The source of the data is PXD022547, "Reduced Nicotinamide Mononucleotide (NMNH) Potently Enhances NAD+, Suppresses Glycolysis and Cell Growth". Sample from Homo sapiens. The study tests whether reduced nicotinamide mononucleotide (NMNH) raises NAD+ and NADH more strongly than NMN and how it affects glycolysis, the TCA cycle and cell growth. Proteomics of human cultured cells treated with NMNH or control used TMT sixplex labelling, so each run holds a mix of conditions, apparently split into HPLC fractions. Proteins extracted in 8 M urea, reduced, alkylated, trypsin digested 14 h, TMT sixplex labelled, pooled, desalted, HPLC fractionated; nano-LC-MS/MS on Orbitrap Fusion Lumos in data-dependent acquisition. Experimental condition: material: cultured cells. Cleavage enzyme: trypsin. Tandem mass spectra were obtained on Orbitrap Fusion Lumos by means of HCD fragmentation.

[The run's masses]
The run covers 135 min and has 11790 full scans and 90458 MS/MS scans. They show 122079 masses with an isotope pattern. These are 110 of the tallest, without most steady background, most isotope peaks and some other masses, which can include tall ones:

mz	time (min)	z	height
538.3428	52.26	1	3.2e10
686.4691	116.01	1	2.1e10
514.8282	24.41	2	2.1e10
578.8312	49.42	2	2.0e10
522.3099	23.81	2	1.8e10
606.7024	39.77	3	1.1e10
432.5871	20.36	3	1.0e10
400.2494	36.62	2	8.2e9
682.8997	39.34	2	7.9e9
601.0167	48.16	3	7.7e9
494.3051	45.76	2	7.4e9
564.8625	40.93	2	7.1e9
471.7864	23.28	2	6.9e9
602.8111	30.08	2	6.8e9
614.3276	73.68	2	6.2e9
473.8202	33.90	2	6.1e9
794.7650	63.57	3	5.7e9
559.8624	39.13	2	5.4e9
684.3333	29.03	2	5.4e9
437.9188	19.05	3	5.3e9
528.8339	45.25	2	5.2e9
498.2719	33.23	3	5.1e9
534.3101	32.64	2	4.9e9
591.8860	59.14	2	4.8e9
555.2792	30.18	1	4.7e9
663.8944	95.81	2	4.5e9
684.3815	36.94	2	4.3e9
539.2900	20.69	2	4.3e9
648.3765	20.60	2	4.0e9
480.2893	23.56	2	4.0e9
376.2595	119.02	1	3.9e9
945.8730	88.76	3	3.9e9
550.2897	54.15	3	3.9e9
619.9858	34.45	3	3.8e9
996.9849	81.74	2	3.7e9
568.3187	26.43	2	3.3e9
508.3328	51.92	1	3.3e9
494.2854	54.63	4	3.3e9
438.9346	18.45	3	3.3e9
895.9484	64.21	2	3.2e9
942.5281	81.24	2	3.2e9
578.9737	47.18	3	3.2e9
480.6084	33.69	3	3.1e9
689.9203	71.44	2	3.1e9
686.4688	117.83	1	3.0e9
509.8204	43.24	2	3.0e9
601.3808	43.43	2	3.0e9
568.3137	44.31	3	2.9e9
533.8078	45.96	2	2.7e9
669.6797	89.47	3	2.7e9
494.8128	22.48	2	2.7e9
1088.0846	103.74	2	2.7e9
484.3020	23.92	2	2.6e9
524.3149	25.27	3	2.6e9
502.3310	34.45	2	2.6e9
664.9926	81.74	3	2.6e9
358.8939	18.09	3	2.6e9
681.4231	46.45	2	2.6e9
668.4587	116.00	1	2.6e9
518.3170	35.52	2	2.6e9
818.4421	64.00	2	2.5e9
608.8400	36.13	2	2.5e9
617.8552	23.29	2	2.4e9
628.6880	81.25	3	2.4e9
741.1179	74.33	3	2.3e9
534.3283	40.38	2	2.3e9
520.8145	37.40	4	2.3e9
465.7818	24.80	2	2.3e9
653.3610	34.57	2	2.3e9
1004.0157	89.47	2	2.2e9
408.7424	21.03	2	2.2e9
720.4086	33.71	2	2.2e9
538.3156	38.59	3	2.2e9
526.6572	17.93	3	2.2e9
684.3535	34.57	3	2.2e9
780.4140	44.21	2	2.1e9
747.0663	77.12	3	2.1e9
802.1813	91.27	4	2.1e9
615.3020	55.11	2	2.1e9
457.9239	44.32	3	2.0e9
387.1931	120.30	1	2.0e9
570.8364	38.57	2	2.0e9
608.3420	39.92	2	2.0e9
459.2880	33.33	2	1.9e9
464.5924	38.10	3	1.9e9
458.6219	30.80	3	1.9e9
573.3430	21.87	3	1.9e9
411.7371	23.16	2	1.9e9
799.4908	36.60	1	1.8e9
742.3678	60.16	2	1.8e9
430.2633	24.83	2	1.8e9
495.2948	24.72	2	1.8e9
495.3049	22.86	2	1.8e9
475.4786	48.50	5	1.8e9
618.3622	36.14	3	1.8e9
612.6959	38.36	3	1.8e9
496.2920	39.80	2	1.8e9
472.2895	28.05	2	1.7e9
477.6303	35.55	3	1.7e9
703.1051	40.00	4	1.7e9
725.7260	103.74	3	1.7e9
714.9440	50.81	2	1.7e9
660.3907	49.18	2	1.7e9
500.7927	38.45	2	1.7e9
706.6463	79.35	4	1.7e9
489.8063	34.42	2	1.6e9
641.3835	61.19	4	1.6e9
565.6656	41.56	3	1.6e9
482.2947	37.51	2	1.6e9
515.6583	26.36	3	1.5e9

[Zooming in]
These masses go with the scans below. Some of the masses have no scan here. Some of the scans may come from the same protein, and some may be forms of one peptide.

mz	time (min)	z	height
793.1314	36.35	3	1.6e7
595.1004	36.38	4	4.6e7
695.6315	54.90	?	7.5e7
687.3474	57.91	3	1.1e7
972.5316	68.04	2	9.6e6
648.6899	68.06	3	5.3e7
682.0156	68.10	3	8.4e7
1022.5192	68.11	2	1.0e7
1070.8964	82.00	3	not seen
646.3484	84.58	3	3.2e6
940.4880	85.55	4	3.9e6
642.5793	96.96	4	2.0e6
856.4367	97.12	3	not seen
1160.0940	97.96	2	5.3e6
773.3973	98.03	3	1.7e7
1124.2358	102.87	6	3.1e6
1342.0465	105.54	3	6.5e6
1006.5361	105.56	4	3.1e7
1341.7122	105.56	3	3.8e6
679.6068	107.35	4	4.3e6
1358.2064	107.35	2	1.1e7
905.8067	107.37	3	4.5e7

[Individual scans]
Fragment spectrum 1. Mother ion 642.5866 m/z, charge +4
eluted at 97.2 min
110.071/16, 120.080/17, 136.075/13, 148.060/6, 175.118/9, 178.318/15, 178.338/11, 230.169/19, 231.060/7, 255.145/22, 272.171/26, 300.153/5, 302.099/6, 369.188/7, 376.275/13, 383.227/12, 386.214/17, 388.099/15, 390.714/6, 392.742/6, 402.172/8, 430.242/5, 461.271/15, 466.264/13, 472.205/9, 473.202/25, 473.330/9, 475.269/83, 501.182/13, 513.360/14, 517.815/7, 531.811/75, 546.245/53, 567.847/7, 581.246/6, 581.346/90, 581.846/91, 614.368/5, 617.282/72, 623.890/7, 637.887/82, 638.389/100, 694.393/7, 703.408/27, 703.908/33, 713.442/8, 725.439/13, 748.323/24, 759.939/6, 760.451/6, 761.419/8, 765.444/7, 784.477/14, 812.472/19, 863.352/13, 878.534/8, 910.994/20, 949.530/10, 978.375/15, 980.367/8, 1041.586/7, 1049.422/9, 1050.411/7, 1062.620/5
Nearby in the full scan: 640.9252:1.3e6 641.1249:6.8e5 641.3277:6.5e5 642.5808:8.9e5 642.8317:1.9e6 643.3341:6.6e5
Marked peaks: 175.118 y1 +R, 272.171 y2 +P, 386.214 y3 +N, 546.245 y4 +C(cam), 617.282 y5 +A, 748.323 y6 +M, 863.352 y7 +D, 978.375 y8 +D, 1049.422 y9 +A, 513.360 b3 +(tmt)-LGI, 725.439 b5 +PD, 812.472 b6 +S, 949.530 b7 +H, 475.269 b7++, 1062.620 b8 +I, 531.811 b8++, 581.346 b9++ +V, 637.887 b10++ +L, 703.408 b11++ +M, 255.145 y2-NH3, 369.188 y3-NH3, 466.264 b7-H2O++, 784.477 a6, 231.060 int DD, 300.153 int LAD, 302.099 int ADD, 110.071 Imm-H, 230.169 cleaved tag, 581.846 b9++ 13C, 638.389 b10++ 13C, 703.908 b11++ 13C
Interpretation: (tmt)-LGIPDSHIVLMLADDMAC(cam)NPR
Reliability: 90%
From: GPI-anchor transamidase (PIGK, Q92643)

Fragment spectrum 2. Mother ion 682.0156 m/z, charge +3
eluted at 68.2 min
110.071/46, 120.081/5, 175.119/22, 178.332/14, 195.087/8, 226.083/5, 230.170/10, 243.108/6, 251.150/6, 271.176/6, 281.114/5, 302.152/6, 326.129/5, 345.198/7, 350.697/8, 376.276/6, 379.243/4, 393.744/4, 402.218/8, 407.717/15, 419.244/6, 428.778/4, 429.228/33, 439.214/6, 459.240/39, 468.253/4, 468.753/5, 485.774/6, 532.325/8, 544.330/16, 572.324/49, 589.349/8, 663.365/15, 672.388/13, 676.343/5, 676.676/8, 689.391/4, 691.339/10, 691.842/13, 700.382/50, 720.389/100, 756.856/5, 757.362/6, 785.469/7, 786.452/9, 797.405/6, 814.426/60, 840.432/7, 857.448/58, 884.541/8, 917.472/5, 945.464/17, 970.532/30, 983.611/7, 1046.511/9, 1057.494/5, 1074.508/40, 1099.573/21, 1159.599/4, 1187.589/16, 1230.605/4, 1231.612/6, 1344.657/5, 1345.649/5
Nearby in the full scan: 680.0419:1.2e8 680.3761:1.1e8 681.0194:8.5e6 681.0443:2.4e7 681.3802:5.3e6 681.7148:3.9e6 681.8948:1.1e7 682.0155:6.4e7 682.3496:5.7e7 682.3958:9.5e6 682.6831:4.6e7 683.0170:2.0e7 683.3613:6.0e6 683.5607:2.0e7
Marked peaks: 175.119 y1 +R, 419.244 y3 +ML, 532.325 y4 +I, 663.365 y5 +M, 720.389 y6 +G, 857.448 y7 +H, 429.228 y7++, 970.532 y8 +L, 485.774 y8++, 1099.573 y9 +E, 1230.605 y10 +M, 1344.657 y11 +N, 345.198 b1 +(tmt)-D, 402.218 b2 +G, 459.240 b3 +G, 572.324 b4 +L, 700.382 b5 +Q, 814.426 b6 +N, 945.464 b7 +M, 1074.508 b8 +E, 1187.589 b9 +L, 691.339 b11++ +HG, 756.856 b12++ +M, 271.176 y2-NH3, 797.405 b6-NH3, 544.330 a4, 672.388 a5, 917.472 a7, 1046.511 a8, 1159.599 a9, 676.343 precursor-NH3+++, 195.087 int HG, 243.108 int QN, 251.150 int LH, 302.152 int GMI, 326.129 int HGM, 439.214 int LHGM, 110.071 Imm-H, 230.170 cleaved tag, 676.676 precursor-NH3+++ 13C, 691.842 b11++ 13C, 757.362 b12++ 13C, 1231.612 y10 13C
Interpretation: (tmt)-DGGLQNMELHGMIMLR
Reliability: 99%
From: Coatomer subunit delta (ARCN1, P48444)

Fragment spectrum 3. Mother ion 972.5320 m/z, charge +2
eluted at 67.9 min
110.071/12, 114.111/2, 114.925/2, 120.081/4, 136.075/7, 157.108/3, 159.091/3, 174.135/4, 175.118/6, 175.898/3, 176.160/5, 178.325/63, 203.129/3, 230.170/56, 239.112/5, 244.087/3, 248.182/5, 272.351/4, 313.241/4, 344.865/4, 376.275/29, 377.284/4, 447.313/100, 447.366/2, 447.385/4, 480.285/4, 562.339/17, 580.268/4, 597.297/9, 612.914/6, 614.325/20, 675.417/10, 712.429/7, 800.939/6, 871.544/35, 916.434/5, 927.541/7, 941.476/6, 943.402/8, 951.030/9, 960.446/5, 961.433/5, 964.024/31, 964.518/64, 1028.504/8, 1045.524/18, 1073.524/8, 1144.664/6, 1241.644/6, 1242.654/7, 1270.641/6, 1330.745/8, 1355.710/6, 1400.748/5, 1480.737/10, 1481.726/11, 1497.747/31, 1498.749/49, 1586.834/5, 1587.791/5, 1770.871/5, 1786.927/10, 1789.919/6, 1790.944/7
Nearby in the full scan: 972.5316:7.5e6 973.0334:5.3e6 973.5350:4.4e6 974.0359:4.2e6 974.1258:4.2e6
Marked peaks: 376.275 y1 +K(tmt), 447.313 y2 +A, 562.339 y3 +D, 675.417 y4 +I, 871.544 y6 +PV, 1144.664 y8 +C(cam)L, 1330.745 y9 +W, 614.325 b5, 960.446 b7 +WC(cam), 1073.524 b8 +L, 1497.747 b12, 597.297 b5-NH3, 943.402 b7-NH3, 1480.737 b12-NH3, 1045.524 a8, 964.024 precursor-NH3++, 159.091 Imm-W, 230.170 cleaved tag, 964.518 precursor-NH3++ 13C, 1498.749 b12 13C
Interpretation: RNTLEWC(cam)LPVIDAK(tmt)
Reliability: 99%
From: Coatomer subunit delta (ARCN1, P48444)

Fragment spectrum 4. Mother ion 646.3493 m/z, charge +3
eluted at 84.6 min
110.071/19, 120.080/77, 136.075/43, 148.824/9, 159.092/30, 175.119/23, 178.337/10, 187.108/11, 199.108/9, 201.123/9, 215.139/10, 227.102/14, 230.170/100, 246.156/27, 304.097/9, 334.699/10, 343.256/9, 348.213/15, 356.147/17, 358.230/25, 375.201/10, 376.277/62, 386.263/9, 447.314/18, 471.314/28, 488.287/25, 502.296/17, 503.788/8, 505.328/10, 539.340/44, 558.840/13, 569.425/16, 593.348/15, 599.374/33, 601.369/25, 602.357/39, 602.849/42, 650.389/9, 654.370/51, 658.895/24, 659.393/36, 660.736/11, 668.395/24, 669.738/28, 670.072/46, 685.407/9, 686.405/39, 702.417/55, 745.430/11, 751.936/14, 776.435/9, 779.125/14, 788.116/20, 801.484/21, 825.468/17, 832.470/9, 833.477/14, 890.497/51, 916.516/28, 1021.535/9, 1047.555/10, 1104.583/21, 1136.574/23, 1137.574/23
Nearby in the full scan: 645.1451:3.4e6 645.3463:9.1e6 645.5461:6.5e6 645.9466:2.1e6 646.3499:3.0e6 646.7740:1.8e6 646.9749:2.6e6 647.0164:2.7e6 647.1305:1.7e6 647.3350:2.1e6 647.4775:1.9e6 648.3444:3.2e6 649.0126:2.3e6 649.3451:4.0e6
Marked peaks: 175.119 y1 +R, 246.156 y2 +A, 375.201 y3 +E, 488.287 y4 +L, 601.369 y5 +L, 702.417 y6 +T, 801.484 y7 +V, 916.516 y8 +D, 1047.555 y9 +M, 1104.583 y10 +G, 358.230 b1 +(tmt)-Q, 471.314 b2 +L, 599.374 b3 +Q, 686.405 b4 +S, 833.477 b5 +F, 890.497 b6 +G, 1021.535 b7 +M, 1136.574 b8 +D, 668.395 b4-H2O, 304.097 int GMD, 120.080 Imm-F, 230.170 cleaved tag, 1137.574 b8 13C
Interpretation: (tmt)-QLQSFGMDVTLLEAR
Reliability: 99%
From: Lysine-specific histone demethylase 1A (KDM1A, O60341)

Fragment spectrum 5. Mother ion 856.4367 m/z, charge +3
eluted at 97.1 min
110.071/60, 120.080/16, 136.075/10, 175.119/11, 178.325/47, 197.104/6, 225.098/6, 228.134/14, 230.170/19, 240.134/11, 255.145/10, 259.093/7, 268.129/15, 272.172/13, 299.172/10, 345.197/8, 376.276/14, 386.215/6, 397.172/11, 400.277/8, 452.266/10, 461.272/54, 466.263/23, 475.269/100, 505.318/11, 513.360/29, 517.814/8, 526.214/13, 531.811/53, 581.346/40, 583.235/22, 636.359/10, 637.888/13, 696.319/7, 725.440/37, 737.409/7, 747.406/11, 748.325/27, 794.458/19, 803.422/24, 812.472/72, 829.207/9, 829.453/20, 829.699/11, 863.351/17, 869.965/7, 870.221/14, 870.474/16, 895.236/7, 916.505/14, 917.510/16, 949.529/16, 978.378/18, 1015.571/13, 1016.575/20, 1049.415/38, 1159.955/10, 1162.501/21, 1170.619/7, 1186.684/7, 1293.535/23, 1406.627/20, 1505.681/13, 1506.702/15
Same neutral mass as scan 1, in a different charge state and at about the same time. The peaks in common include that scan's b10++, y1, y2, y3, y6, y7, y8 and y9.
Marked peaks: 175.119 y1 +R, 272.172 y2 +P, 386.215 y3 +N, 748.325 y6 +MAC(cam), 863.351 y7 +D, 978.378 y8 +D, 1049.415 y9 +A, 1162.501 y10 +L, 1293.535 y11 +M, 1406.627 y12 +L, 1505.681 y13 +V, 400.277 b2 +(tmt)-LG, 513.360 b3 +I, 725.440 b5 +PD, 812.472 b6 +S, 949.529 b7 +H, 475.269 b7++, 531.811 b8++ +I, 581.346 b9++ +V, 637.888 b10++ +L, 255.145 y2-NH3, 794.458 b6-H2O, 466.263 b7-H2O++, 197.104 int SH-CO, 225.098 int SH, 110.071 Imm-H, 230.170 cleaved tag
Interpretation: (tmt)-LGIPDSHIVLMLADDMAC(cam)NPR
Reliability: 99%
From: GPI-anchor transamidase (PIGK, Q92643)

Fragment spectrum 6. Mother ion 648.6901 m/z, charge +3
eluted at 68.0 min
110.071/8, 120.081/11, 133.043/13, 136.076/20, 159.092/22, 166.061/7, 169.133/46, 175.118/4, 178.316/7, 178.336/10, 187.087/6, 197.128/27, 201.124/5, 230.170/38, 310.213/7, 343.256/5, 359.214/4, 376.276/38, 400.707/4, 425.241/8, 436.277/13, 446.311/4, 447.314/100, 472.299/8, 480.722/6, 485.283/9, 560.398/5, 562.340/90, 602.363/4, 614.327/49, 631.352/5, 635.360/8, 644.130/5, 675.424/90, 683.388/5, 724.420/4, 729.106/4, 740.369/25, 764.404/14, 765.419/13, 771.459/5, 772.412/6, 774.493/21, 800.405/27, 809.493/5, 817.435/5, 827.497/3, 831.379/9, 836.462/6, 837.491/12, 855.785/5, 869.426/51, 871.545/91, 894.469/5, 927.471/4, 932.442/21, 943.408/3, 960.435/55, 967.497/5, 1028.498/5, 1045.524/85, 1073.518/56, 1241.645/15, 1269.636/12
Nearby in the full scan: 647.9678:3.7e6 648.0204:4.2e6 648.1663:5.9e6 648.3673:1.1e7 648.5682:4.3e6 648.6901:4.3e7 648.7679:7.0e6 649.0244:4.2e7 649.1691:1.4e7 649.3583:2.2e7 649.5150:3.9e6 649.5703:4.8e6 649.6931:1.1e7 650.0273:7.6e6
Same neutral mass as scan 3, at another charge and at about the same time. Recurring here: scan 3's b5, b7, b8, y1, y2, y3, y4 and y6.
Marked peaks: 376.276 y1 +K(tmt), 447.314 y2 +A, 562.340 y3 +D, 675.424 y4 +I, 774.493 y5 +V, 871.545 y6 +P, 436.277 y6++, 485.283 b4, 614.327 b5 +E, 800.405 b6 +W, 400.707 b6++, 960.435 b7 +C(cam), 480.722 b7++, 1073.518 b8 +L, 1269.636 b10 +PV, 943.408 b7-NH3, 740.369 b12-H2O++, 772.412 a6, 932.442 a7, 1045.524 a8, 1241.645 a10, 169.133 int PV-CO, 197.128 int PV, 310.213 int LPV, 425.241 int PVID, 133.043 Imm-C(cam), 159.092 Imm-W, 230.170 cleaved tag
Interpretation: RNTLEWC(cam)LPVIDAK(tmt)
Reliability: 99%
From: Coatomer subunit delta (ARCN1, P48444)

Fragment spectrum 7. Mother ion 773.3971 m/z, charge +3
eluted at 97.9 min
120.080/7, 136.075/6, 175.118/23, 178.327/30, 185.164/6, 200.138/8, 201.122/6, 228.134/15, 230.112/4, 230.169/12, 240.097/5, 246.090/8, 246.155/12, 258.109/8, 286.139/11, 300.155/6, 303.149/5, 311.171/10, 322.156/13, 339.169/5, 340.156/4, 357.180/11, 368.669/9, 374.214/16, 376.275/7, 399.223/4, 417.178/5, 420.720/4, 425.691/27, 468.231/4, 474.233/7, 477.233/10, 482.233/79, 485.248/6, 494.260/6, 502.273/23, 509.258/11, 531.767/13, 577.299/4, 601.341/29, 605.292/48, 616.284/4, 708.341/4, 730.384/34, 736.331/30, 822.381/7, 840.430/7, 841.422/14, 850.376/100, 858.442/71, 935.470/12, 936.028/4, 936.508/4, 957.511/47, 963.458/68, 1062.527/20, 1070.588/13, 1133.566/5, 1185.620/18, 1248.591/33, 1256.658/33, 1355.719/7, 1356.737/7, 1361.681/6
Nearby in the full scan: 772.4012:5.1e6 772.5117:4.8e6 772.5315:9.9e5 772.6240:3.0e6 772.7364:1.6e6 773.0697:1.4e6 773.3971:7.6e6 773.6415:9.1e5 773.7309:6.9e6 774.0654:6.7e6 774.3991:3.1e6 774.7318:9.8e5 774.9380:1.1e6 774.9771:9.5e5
Marked peaks: 175.118 y1 +R, 246.155 y2 +A, 374.214 y3 +Q, 502.273 y4 +Q, 601.341 y5 +V, 730.384 y6 +E, 858.442 y7 +Q, 957.511 y8 +V, 1070.588 y9 +L, 1185.620 y10 +D, 1256.658 y11 +A, 1355.719 y12 +V, 477.233 b2 +(tmt)-SC(cam), 605.292 b3 +Q, 736.331 b4 +M, 850.376 b5 +N, 963.458 b6 +L, 1062.527 b7 +V, 1133.566 b8 +A, 1248.591 b9 +D, 1361.681 b10 +L, 485.248 y4-NH3, 357.180 y6-NH3++, 840.430 y7-H2O, 841.422 y7-NH3, 420.720 y7-H2O++, 577.299 a3, 708.341 a4, 822.381 a5, 935.470 a6, 200.138 int NL-CO, 228.134 int NL, 230.112 int QE-CO, 240.097 int QE-H2O, 246.090 int MN, 258.109 int QE, 286.139 int VAD, 300.155 int ADL, 399.223 int LVAD, 230.169 cleaved tag
Interpretation: (tmt)-SC(cam)QMNLVADLVQEVQQAR
Reliability: 99%
From: FAS-associated death domain protein (FADD, Q13158)

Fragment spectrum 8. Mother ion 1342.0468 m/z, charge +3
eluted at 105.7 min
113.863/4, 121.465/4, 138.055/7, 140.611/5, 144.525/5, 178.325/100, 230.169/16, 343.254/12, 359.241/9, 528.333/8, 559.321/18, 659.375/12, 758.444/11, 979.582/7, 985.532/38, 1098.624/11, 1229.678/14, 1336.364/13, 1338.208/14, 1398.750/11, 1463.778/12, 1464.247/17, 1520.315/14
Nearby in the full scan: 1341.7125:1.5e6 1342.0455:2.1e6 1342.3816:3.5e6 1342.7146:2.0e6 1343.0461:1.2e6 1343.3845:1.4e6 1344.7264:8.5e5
Marked peaks: 359.241 y3 +LAR, 559.321 y5 +AE, 985.532 y9, 1098.624 y10 +L, 343.254 b1 +(tmt)-L, 528.333 b3 +GQ, 659.375 b4 +M, 758.444 b5 +V, 1229.678 b10, 1338.208 y22-H2O++, 230.169 cleaved tag
Interpretation: (tmt)-LGQMVLSGVDTVLGK(tmt)SEEWADNHLPLTDAELAR selected as M+1
Reliability: 90%
From: Perilipin-3 (PLIN3, O60664)

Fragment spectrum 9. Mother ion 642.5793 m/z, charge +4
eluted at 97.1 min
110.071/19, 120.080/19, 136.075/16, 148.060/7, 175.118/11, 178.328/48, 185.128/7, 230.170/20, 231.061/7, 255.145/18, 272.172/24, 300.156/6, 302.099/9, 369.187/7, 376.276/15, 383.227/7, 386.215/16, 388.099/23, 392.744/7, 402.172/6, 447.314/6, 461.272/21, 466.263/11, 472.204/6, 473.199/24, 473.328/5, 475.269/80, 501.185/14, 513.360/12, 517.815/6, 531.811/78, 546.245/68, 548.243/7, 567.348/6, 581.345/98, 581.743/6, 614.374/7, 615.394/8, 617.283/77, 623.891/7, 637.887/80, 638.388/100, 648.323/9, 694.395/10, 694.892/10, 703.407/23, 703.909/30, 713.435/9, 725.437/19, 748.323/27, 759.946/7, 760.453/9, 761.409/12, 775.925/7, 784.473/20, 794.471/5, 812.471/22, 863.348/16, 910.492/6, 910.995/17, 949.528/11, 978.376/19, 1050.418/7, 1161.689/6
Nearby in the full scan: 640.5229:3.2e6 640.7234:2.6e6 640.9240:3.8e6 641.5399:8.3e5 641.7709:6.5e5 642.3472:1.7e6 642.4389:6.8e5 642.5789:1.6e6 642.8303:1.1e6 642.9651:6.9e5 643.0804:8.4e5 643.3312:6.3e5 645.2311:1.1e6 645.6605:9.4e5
The same neutral mass as scan 5, at another charge and at about the same time. Recurring here: that scan's b9++, b10++, y1, y2, y3, y6, y7 and y8.
Marked peaks: 175.118 y1 +R, 272.172 y2 +P, 386.215 y3 +N, 546.245 y4 +C(cam), 617.283 y5 +A, 748.323 y6 +M, 863.348 y7 +D, 978.376 y8 +D, 513.360 b3 +(tmt)-LGI, 725.437 b5 +PD, 812.471 b6 +S, 949.528 b7 +H, 475.269 b7++, 531.811 b8++ +I, 1161.689 b9 +V, 581.345 b9++, 637.887 b10++ +L, 703.407 b11++ +M, 759.946 b12++ +L, 910.492 b15++ +ADD, 255.145 y2-NH3, 369.187 y3-NH3, 466.263 b7-H2O++, 694.395 b11-H2O++, 784.473 a6, 185.128 int LA, 231.061 int DD, 300.156 int LAD, 302.099 int ADD, 110.071 Imm-H, 230.170 cleaved tag, 638.388 b10++ 13C, 694.892 b11-H2O++ 13C, 703.909 b11++ 13C, 760.453 b12++ 13C
Interpretation: (tmt)-LGIPDSHIVLMLADDMAC(cam)NPR
Reliability: 99%
From: GPI-anchor transamidase (PIGK, Q92643)

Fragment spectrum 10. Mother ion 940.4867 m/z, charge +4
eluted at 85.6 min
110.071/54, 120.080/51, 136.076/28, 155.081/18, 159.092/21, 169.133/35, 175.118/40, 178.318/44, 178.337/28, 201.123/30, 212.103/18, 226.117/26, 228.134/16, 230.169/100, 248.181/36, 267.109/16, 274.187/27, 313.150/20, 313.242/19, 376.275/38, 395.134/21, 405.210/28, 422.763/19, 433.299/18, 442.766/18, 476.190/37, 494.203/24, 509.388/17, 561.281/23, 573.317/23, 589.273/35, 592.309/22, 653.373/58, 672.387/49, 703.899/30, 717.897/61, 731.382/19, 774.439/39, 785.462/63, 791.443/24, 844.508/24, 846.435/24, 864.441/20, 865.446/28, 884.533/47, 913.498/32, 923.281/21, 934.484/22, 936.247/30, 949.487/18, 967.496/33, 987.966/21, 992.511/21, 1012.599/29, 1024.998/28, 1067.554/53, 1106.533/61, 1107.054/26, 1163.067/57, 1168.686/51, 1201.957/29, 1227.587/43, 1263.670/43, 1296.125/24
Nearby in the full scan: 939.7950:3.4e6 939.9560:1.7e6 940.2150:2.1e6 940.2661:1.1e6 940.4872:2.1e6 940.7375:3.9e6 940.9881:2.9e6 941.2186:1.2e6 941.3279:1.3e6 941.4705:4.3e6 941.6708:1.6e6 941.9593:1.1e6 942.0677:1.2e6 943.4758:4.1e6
Marked peaks: 175.118 y1 +R, 405.210 y3 +TE, 992.511 y6 +K(tmt)DD, 731.382 y10++, 846.435 y12++ +ET, 967.496 y14++ +LE, 1024.998 y15++ +D, 1106.533 y16++ +Y, 1163.067 y17++ +L, 1227.587 y18++ +E, 1296.125 y19++ +H, 573.317 b3 +(tmt)-SQQ, 672.387 b4 +V, 785.462 b5 +I, 884.533 b6 +V, 1012.599 b7 +Q, 1168.686 b9 +GV, 653.373 b10++ +H, 717.897 b11++ +E, 774.439 b12++ +L, 913.498 b14++ +YD, 936.247 precursor-NH3++++, 228.134 int QV, 267.109 int HE, 110.071 Imm-H, 136.076 Imm-Y, 159.092 Imm-W, 230.169 cleaved tag
Interpretation: (tmt)-SQQVIVQGVHELYDLEETPVSWK(tmt)DDTER
Reliability: 99%
From: Zinc-regulated GTPase metalloprotein activator 1E (ZNG1E, Q5RIA9) (or a close relative)

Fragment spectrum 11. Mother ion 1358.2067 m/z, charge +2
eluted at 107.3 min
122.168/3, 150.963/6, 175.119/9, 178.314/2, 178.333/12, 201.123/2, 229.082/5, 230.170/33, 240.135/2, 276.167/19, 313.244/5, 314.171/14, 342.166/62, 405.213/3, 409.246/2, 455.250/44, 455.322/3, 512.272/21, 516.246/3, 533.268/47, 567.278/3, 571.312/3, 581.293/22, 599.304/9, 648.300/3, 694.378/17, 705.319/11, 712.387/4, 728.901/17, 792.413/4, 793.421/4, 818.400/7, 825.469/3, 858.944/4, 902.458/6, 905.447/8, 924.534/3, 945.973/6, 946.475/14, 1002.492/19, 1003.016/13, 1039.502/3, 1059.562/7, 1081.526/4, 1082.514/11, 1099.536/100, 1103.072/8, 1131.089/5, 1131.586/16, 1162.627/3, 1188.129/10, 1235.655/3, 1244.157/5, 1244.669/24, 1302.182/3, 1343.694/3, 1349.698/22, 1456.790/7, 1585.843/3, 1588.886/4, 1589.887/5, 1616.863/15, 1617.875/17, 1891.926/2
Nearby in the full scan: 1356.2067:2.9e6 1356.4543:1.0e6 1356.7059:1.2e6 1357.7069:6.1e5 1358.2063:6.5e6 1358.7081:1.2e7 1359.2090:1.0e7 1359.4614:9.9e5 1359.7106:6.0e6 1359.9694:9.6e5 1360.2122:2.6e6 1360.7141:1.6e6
Marked peaks: 175.119 y1 +R, 276.167 y2 +T, 405.213 y3 +E, 533.268 y4 +Q, 648.300 y5 +D, 705.319 y6 +G, 818.400 y7 +L, 1002.492 y9 +PS, 1099.536 y10 +P, 1456.790 y11 +K(tmt), 728.901 y11++, 1585.843 y12 +E, 793.421 y12++, 858.944 y13++ +M, 902.458 y14++ +S, 945.973 y15++ +S, 1131.089 y19++, 1244.157 y21++ +LL, 229.082 b2 +(ac)-AD, 342.166 b3 +L, 455.250 b4 +L, 512.272 b5 +G, 599.304 b6 +S, 712.387 b7 +I, 825.469 b8 +L, 1616.863 b13, 516.246 y4-NH3, 1081.526 y10-H2O, 1082.514 y10-NH3, 1235.655 y21-NH3++, 581.293 b6-H2O, 694.378 b7-H2O, 314.171 a3, 571.312 a6, 1588.886 a13, 1349.698 precursor-NH3++, 201.123 int SI, 455.322 int K(tmt)P, 567.278 int PPSLGD, 230.170 cleaved tag, 946.475 y15++ 13C, 1589.887 a13 13C, 1617.875 b13 13C
Interpretation: (ac)-ADLLGSILSSMEK(tmt)PPSLGDQETR
Reliability: 99%
From: Sperm-associated antigen 7 (SPAG7, O75391)

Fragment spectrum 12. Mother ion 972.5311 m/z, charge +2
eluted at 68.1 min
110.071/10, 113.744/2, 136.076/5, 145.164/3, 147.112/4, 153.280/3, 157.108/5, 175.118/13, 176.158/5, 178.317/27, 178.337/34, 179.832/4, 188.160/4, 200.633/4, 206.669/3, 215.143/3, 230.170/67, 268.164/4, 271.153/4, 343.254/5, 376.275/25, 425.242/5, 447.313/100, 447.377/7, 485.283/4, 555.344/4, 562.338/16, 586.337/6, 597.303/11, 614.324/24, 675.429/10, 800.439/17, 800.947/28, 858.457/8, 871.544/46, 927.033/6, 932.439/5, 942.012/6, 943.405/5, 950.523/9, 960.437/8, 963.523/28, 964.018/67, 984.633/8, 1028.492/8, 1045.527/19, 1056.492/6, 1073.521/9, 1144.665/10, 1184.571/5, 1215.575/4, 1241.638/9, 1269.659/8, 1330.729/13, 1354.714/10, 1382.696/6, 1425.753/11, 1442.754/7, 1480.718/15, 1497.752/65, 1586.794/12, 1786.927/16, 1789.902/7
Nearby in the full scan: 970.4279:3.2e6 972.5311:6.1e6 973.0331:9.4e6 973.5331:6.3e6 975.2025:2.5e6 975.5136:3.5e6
The same neutral mass as scan 6, at another charge and at about the same time. The peaks in common include scan 6's b7, b8, b10, y1, y2, y3, y4 and y6.
Marked peaks: 376.275 y1 +K(tmt), 447.313 y2 +A, 562.338 y3 +D, 675.429 y4 +I, 871.544 y6 +PV, 984.633 y7 +L, 1144.665 y8 +C(cam), 1330.729 y9 +W, 271.153 b2 +RN, 485.283 b4 +TL, 614.324 b5 +E, 960.437 b7 +WC(cam), 1073.521 b8 +L, 1269.659 b10 +PV, 1497.752 b12 +ID, 1442.754 y10-NH3, 597.303 b5-NH3, 943.405 b7-NH3, 1056.492 b8-NH3, 1480.718 b12-NH3, 932.439 a7, 1045.527 a8, 963.523 precursor-H2O++, 964.018 precursor-NH3++, 425.242 int PVID, 230.170 cleaved tag
Interpretation: RNTLEWC(cam)LPVIDAK(tmt)
Reliability: 99%
From: Coatomer subunit delta (ARCN1, P48444)

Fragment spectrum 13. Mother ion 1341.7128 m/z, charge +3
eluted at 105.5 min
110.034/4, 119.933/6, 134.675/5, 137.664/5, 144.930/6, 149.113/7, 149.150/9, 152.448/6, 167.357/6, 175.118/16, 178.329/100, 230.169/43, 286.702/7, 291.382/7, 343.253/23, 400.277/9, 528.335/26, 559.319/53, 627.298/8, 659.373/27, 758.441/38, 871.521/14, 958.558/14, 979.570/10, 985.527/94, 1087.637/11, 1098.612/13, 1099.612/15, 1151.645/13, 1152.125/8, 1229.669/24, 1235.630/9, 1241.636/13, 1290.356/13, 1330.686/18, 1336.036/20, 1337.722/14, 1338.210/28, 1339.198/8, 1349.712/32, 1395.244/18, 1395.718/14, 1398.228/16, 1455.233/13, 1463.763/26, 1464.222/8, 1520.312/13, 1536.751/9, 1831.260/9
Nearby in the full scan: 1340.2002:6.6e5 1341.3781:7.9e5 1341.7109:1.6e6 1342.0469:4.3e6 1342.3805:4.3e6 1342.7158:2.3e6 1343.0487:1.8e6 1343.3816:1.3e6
Marked peaks: 175.118 y1 +R, 559.319 y5, 985.527 y9, 1098.612 y10 +L, 1349.712 y12 +NH, 1455.233 y24++, 343.253 b1 +(tmt)-L, 400.277 b2 +G, 528.335 b3 +Q, 659.373 b4 +M, 758.441 b5 +V, 871.521 b6 +L, 958.558 b7 +S, 1229.669 b10 +GVD, 1151.645 b18++, 1337.722 b21++ +WAD, 1338.210 y22-H2O++, 1336.036 precursor-NH3+++, 627.298 int PLTDAE, 230.169 cleaved tag, 1099.612 y10 13C
Interpretation: (tmt)-LGQMVLSGVDTVLGK(tmt)SEEWADNHLPLTDAELAR
Reliability: 90%
From: Perilipin-3 (PLIN3, O60664)

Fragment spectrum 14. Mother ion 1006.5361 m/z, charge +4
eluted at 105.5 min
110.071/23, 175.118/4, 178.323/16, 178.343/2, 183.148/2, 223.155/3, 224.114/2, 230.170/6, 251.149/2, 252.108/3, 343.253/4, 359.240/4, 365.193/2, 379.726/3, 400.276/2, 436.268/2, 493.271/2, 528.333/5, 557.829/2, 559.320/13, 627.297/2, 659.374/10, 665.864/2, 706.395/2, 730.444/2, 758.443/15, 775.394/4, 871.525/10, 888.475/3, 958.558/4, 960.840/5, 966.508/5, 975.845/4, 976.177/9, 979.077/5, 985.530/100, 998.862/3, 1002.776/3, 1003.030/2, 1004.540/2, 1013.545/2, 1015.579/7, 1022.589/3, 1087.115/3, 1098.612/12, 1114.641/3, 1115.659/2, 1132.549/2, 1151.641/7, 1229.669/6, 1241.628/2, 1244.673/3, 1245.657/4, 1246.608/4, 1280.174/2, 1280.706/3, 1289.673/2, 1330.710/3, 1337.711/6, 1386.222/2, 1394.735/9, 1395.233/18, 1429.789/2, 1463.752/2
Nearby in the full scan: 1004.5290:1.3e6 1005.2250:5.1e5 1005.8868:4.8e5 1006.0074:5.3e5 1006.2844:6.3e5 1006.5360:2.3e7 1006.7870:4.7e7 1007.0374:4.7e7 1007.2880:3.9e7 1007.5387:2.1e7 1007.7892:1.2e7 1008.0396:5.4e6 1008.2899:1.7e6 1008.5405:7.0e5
Same neutral mass as scan 13, in a different charge state and at about the same time. Shared peaks include that scan's b7, b10, b18++, b21++, y1, y5, y9 and y10.
Marked peaks: 175.118 y1 +R, 359.240 y3 +LA, 559.320 y5 +AE, 775.394 y7 +TD, 888.475 y8 +L, 985.530 y9 +P, 493.271 y9++, 1098.612 y10 +L, 343.253 b1 +(tmt)-L, 400.276 b2 +G, 528.333 b3 +Q, 659.374 b4 +M, 758.443 b5 +V, 871.525 b6 +L, 958.558 b7 +S, 1015.579 b8 +G, 1114.641 b9 +V, 1229.669 b10 +D, 1330.710 b11 +T, 1429.789 b12 +V, 979.077 b15++ +LGK(tmt), 1022.589 b16++ +S, 1087.115 b17++ +E, 1151.641 b18++ +E, 1244.673 b19++ +W, 1337.711 b21++ +AD, 1394.735 b22++ +N, 975.845 b23+++ +H, 1013.545 b24+++ +L, 1386.222 b22-NH3++, 730.444 a5, 223.155 int HL-CO, 224.114 int NH-CO, 251.149 int HL, 252.108 int NH, 365.193 int NHL, 627.297 int PLTDAE, 110.071 Imm-H, 230.170 cleaved tag, 976.177 b23+++ 13C, 1395.233 b22++ 13C
Interpretation: (tmt)-LGQMVLSGVDTVLGK(tmt)SEEWADNHLPLTDAELAR
Reliability: 99%
From: Perilipin-3 (PLIN3, O60664)

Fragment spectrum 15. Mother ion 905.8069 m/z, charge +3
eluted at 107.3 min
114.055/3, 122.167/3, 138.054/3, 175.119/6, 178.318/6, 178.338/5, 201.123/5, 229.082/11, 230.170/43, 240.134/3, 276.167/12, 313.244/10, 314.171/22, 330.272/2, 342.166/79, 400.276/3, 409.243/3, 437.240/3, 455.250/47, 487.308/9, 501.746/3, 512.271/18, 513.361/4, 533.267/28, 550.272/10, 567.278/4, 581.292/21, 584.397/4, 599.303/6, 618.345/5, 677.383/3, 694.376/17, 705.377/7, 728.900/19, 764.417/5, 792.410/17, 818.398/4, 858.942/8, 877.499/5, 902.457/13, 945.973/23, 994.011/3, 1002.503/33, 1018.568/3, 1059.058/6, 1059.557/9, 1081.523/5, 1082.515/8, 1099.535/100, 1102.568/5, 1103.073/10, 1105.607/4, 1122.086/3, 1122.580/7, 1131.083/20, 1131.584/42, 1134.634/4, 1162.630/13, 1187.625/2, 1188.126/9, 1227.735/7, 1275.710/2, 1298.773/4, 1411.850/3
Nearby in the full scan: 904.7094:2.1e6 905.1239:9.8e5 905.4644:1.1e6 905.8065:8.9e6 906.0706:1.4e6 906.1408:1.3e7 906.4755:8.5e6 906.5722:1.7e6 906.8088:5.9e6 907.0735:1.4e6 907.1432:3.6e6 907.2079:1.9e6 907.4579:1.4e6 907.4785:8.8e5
Same neutral mass as scan 11, at another charge and at about the same time. Shared peaks include scan 11's y4, y7, y10, y11++, y13++, y14++, y15++ and y19++.
Marked peaks: 175.119 y1 +R, 276.167 y2 +T, 533.267 y4 +QE, 818.398 y7 +LGD, 501.746 y9++ +PS, 1099.535 y10 +P, 550.272 y10++, 728.900 y11++ +K(tmt), 858.942 y13++ +ME, 902.457 y14++ +S, 945.973 y15++ +S, 1059.058 y17++ +IL, 1102.568 y18++ +S, 1131.083 y19++ +G, 1187.625 y20++ +L, 114.055 b1 +(ac)-A, 229.082 b2 +D, 342.166 b3 +L, 455.250 b4 +L, 512.271 b5 +G, 599.303 b6 +S, 1081.523 y10-H2O, 1082.515 y10-NH3, 994.011 y16-NH3++, 1122.086 y19-H2O++, 1122.580 y19-NH3++, 437.240 b4-H2O, 581.292 b6-H2O, 694.376 b7-H2O, 314.171 a3, 201.123 int SI, 487.308 int EK(tmt), 567.278 int PPSLGD, 618.345 int MEK(tmt), 705.377 int SMEK(tmt), 230.170 cleaved tag, 1059.557 y17++ 13C, 1103.073 y18++ 13C, 1131.584 y19++ 13C
Interpretation: (ac)-ADLLGSILSSMEK(tmt)PPSLGDQETR
Reliability: 99%
From: Sperm-associated antigen 7 (SPAG7, O75391)

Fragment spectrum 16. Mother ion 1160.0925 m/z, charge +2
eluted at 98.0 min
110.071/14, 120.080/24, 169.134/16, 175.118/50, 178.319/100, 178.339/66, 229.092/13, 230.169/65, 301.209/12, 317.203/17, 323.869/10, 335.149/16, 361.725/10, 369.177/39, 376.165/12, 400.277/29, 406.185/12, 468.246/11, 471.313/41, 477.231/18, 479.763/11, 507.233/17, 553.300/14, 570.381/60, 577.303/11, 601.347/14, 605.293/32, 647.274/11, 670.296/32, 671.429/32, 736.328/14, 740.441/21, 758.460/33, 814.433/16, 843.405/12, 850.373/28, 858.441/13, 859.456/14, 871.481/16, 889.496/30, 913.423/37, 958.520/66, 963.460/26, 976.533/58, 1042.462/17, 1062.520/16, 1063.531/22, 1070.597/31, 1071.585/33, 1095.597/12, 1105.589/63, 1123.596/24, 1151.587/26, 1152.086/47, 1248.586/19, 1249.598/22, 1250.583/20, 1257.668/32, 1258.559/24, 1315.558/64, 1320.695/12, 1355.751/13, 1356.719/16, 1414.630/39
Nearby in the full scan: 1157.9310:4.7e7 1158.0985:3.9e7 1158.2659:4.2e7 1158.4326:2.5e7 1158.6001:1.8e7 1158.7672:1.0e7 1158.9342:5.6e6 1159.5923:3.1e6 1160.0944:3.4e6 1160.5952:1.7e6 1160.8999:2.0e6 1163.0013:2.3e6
Marked peaks: 175.118 y1 +R, 601.347 y5, 858.441 y7 +QE, 1070.597 y9 +LV, 1355.751 y12 +VAD, 317.203 b1 +(tmt)-S, 477.231 b2 +C(cam), 605.293 b3 +Q, 736.328 b4 +M, 850.373 b5 +N, 963.460 b6 +L, 1062.520 b7 +V, 1248.586 b9 +AD, 577.303 a3, 230.169 cleaved tag, 1063.531 b7 13C, 1249.598 b9 13C
Interpretation: (tmt)-SC(cam)QMNLVADLVQEVQQAR selected as M+1
Reliability: 99%
From: FAS-associated death domain protein (FADD, Q13158)

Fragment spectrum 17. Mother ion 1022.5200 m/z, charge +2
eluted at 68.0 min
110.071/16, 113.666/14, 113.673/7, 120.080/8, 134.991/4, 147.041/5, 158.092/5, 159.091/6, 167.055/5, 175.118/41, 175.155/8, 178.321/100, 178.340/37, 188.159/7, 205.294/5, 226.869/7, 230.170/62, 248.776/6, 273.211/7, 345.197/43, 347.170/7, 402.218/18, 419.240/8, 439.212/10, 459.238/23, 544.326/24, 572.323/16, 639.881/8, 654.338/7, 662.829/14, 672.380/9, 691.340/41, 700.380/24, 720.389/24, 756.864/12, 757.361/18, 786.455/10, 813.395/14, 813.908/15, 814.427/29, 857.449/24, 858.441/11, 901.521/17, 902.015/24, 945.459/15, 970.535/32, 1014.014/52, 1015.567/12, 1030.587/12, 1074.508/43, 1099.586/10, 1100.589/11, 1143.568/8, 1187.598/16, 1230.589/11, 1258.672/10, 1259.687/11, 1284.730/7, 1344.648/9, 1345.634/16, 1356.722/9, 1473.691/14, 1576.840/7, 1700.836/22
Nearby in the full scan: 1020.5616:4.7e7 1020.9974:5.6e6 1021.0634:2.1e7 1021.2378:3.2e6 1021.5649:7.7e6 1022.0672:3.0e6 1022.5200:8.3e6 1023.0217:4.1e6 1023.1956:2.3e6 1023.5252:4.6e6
The same neutral mass as scan 2, in a different charge state and at about the same time. Recurring here: scan 2's b12++, y1, y3, y6, y7, y8, y9 and y11.
Marked peaks: 175.118 y1 +R, 419.240 y3 +ML, 720.389 y6 +GMI, 857.449 y7 +H, 970.535 y8 +L, 1099.586 y9 +E, 1344.648 y11 +NM, 345.197 b1 +(tmt)-D, 402.218 b2 +G, 459.238 b3 +G, 572.323 b4 +L, 700.380 b5 +Q, 814.427 b6 +N, 945.459 b7 +M, 1074.508 b8 +E, 1187.598 b9 +L, 662.829 b10++ +H, 691.340 b11++ +G, 756.864 b12++ +M, 813.395 b13++ +I, 158.092 y1-NH3, 544.326 a4, 1014.014 precursor-NH3++, 439.212 int LHGM, 110.071 Imm-H, 230.170 cleaved tag, 757.361 b12++ 13C, 1100.589 y9 13C
Interpretation: (tmt)-DGGLQNMELHGMIMLR
Reliability: 99%
From: Coatomer subunit delta (ARCN1, P48444)

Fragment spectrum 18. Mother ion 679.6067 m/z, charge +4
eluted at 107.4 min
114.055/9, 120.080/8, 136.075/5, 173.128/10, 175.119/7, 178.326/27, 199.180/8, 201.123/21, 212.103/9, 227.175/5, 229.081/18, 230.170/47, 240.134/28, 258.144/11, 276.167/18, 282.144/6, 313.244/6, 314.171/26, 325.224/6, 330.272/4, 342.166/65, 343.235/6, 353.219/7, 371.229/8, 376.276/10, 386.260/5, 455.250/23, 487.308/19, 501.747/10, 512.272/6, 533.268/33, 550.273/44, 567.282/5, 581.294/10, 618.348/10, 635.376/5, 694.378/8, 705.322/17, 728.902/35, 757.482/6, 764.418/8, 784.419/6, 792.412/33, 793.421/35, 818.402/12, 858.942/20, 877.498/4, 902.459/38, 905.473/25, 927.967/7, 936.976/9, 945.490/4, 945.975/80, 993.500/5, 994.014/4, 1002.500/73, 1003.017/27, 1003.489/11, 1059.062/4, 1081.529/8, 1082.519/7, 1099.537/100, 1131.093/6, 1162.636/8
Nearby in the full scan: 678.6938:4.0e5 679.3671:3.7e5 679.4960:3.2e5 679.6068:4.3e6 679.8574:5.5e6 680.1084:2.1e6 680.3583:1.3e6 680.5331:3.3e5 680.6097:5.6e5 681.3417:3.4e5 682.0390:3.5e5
The same neutral mass as scan 11, in a different charge state and at about the same time. Shared peaks include scan 11's y7, y10, y11++, y12++, y13++, y14++, y15++ and y19++.
Marked peaks: 175.119 y1 +R, 276.167 y2 +T, 533.268 y4 +QE, 705.322 y6 +GD, 818.402 y7 +L, 501.747 y9++ +PS, 1099.537 y10 +P, 550.273 y10++, 728.902 y11++ +K(tmt), 793.421 y12++ +E, 858.942 y13++ +M, 902.459 y14++ +S, 945.975 y15++ +S, 1059.062 y17++ +IL, 1131.093 y19++ +GS, 114.055 b1 +(ac)-A, 229.081 b2 +D, 342.166 b3 +L, 455.250 b4 +L, 512.272 b5 +G, 1081.529 y10-H2O, 1082.519 y10-NH3, 784.419 y12-H2O++, 936.976 y15-H2O++, 581.294 b6-H2O, 694.378 b7-H2O, 314.171 a3, 173.128 int SI-CO, 199.180 int LL-CO, 201.123 int SI, 227.175 int LL, 240.134 int LGS-H2O, 258.144 int LGS, 282.144 int PPS, 371.229 int LLGS, 487.308 int EK(tmt), 618.348 int MEK(tmt), 230.170 cleaved tag
Interpretation: (ac)-ADLLGSILSSMEK(tmt)PPSLGDQETR
Reliability: 99%
From: Sperm-associated antigen 7 (SPAG7, O75391)

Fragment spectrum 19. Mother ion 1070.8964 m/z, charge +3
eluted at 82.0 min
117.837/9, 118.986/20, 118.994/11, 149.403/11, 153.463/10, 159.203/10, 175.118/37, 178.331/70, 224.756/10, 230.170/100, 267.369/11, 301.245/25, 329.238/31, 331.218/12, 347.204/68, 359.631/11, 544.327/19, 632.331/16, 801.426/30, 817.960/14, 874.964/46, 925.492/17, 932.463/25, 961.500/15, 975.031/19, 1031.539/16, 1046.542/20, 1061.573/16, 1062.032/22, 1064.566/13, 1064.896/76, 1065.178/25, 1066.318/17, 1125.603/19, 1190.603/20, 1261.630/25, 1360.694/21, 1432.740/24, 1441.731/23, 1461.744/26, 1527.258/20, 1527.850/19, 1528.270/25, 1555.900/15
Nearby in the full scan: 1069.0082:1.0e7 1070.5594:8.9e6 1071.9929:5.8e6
Marked peaks: 175.118 y1 +R, 347.204 y3 +AT, 632.331 y6 +AVD, 961.500 y9 +LSE, 1190.603 y11 +TQ, 1261.630 y12 +A, 1360.694 y13 +V, 1461.744 y14 +T, 1046.542 y18++, 329.238 b1 +(tmt)-V, 544.327 b4 +SGA, 801.426 b6 +QE, 932.463 b7 +M, 1031.539 b8 +V, 874.964 b13++, 925.492 b14++ +T, 975.031 b15++ +V, 301.245 a1, 1064.566 precursor-H2O+++, 1064.896 precursor-NH3+++, 230.170 cleaved tag
Interpretation: (tmt)-VSGAQEMVSSAK(tmt)DTVATQLSEAVDATR selected as M+1
Reliability: 99%
From: Perilipin-3 (PLIN3, O60664)

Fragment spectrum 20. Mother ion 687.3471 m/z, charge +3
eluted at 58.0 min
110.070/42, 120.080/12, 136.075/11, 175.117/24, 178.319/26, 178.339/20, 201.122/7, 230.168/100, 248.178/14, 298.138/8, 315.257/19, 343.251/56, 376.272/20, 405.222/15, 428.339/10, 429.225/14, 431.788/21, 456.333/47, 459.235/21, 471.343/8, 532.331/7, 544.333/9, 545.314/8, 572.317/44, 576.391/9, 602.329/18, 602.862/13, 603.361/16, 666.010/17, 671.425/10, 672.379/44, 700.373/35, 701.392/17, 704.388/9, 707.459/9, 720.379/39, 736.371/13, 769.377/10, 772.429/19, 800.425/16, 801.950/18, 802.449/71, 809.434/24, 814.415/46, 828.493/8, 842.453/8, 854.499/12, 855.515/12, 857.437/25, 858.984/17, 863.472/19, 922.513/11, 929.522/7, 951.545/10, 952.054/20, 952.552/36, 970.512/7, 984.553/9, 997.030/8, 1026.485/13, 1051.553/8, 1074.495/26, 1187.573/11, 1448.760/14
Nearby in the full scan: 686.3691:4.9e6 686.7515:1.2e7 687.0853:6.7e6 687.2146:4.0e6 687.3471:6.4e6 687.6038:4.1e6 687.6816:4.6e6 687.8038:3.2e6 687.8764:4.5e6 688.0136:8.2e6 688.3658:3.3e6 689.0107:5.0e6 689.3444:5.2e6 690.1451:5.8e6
Compared with scan 17, the neutral mass is about 15.99 Da heavier. The peaks in common include that scan's b3, b4, b5, b6, y1, y6 and y7.
Marked peaks: 175.117 y1 +R, 720.379 y6, 857.437 y7 +H, 429.225 y7++, 970.512 y8 +L, 459.235 b3 +(tmt)-DGG, 572.317 b4 +L, 700.373 b5 +Q, 814.415 b6 +N, 672.379 a5, 666.010 precursor-CH4SO+++, 110.070 Imm-H, 230.168 cleaved tag
Interpretation: (tmt)-DGGLQNM(ox)ELHGMIMLR
Reliability: 98%
From: Coatomer subunit delta (ARCN1, P48444)

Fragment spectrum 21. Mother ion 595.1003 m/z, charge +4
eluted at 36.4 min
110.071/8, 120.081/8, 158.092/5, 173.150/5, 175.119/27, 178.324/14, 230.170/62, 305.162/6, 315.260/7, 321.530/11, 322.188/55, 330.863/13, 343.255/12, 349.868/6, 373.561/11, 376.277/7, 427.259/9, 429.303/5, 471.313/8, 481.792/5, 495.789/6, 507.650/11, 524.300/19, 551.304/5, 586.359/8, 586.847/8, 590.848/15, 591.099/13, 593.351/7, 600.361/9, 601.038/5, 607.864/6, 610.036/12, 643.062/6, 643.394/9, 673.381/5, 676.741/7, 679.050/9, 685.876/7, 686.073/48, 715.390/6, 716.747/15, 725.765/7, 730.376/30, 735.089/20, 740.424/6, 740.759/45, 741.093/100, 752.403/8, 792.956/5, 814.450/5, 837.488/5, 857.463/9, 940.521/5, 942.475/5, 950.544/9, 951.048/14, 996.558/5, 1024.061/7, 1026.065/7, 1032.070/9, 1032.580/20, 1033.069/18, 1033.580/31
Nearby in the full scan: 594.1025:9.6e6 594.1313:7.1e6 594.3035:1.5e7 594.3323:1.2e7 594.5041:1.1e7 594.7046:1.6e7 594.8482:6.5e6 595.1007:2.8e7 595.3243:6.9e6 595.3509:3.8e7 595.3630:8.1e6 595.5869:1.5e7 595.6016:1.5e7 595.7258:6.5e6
Marked peaks: 175.119 y1 +R, 322.188 y2 +F, 507.650 y8+++, 593.351 y10+++ +QE, 679.050 y12+++ +QE, 343.255 b1 +(tmt)-L, 471.313 b2 +Q, 600.361 b3 +E, 857.463 b5 +QE, 607.864 b6++ +K(tmt), 610.036 b9+++ +QQK(tmt), 643.062 b10+++ +V, 686.073 b11+++ +E, 735.089 b12+++ +F, 158.092 y1-NH3, 305.162 y2-NH3, 315.260 a1, 590.848 precursor-NH3++++, 120.081 Imm-F, 230.170 cleaved tag, 591.099 precursor-NH3++++ 13C, 643.394 b10+++ 13C
Interpretation: (tmt)-LQEQEK(tmt)QQK(tmt)VEFR
Reliability: 99%
From: Sperm-associated antigen 7 (SPAG7, O75391)

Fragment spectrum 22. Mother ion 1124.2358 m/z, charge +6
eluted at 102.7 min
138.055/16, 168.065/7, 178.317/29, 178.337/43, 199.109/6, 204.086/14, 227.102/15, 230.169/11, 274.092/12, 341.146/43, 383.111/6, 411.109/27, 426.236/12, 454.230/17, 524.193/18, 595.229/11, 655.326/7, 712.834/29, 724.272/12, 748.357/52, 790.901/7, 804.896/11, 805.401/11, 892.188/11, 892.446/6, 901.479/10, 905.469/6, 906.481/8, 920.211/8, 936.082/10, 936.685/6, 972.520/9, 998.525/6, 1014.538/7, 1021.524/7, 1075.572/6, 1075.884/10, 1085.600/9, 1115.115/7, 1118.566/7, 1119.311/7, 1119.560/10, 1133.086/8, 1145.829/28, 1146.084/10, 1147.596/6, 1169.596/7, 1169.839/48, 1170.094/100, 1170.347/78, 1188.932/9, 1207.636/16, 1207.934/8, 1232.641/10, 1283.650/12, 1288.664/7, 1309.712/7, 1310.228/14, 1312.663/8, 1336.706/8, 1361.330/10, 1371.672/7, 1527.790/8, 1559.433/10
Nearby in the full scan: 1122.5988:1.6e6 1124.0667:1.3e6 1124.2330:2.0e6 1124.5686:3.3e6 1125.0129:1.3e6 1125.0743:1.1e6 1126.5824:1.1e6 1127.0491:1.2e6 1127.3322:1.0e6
Marked peaks: none
Interpretation: no peptide assigned

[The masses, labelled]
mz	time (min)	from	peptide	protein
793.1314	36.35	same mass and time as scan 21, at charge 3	(tmt)-LQEQEK(tmt)QQK(tmt)VEFR	SPAG7
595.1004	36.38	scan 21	(tmt)-LQEQEK(tmt)QQK(tmt)VEFR	SPAG7
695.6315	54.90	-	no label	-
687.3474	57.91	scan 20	(tmt)-DGGLQNM(ox)ELHGMIMLR	ARCN1
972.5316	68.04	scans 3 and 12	RNTLEWC(cam)LPVIDAK(tmt)	ARCN1
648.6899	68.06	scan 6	RNTLEWC(cam)LPVIDAK(tmt)	ARCN1
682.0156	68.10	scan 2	(tmt)-DGGLQNMELHGMIMLR	ARCN1
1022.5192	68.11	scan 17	(tmt)-DGGLQNMELHGMIMLR	ARCN1
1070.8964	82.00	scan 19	(tmt)-VSGAQEMVSSAK(tmt)DTVATQLSEAVDATR selected as M+1	PLIN3
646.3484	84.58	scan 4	(tmt)-QLQSFGMDVTLLEAR	KDM1A
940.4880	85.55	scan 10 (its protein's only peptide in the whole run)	(tmt)-SQQVIVQGVHELYDLEETPVSWK(tmt)DDTER	ZNG1E (or a close relative) (rests on one peptide)
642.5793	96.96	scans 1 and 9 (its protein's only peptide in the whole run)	(tmt)-LGIPDSHIVLMLADDMAC(cam)NPR	PIGK (rests on one peptide)
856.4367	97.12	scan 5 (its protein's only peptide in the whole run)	(tmt)-LGIPDSHIVLMLADDMAC(cam)NPR	PIGK (rests on one peptide)
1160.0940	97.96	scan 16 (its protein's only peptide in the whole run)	(tmt)-SC(cam)QMNLVADLVQEVQQAR selected as M+1	FADD (rests on one peptide)
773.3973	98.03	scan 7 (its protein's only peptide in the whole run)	(tmt)-SC(cam)QMNLVADLVQEVQQAR	FADD (rests on one peptide)
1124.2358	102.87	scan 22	no label	-
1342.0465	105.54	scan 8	(tmt)-LGQMVLSGVDTVLGK(tmt)SEEWADNHLPLTDAELAR selected as M+1	PLIN3
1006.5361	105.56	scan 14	(tmt)-LGQMVLSGVDTVLGK(tmt)SEEWADNHLPLTDAELAR	PLIN3
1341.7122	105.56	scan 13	(tmt)-LGQMVLSGVDTVLGK(tmt)SEEWADNHLPLTDAELAR	PLIN3
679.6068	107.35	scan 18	(ac)-ADLLGSILSSMEK(tmt)PPSLGDQETR	SPAG7
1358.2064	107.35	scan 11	(ac)-ADLLGSILSSMEK(tmt)PPSLGDQETR	SPAG7
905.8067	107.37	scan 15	(ac)-ADLLGSILSSMEK(tmt)PPSLGDQETR	SPAG7

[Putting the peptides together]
- Scans 2, 3, 6, 12, 17 and 20: 2 peptides of Coatomer subunit delta (ARCN1, P48444). These scans cover residues 289-304 and 435-448 of its 511 residues.
- Scans 8, 13, 14 and 19: 2 peptides of Perilipin-3 (PLIN3, O60664). These scans cover residues 129-155 and 181-213 of its 434 residues.
- Scans 11, 15, 18 and 21: 2 peptides of Sperm-associated antigen 7 (SPAG7, O75391). These scans cover residues 2-24 and 37-49 of its 227 residues.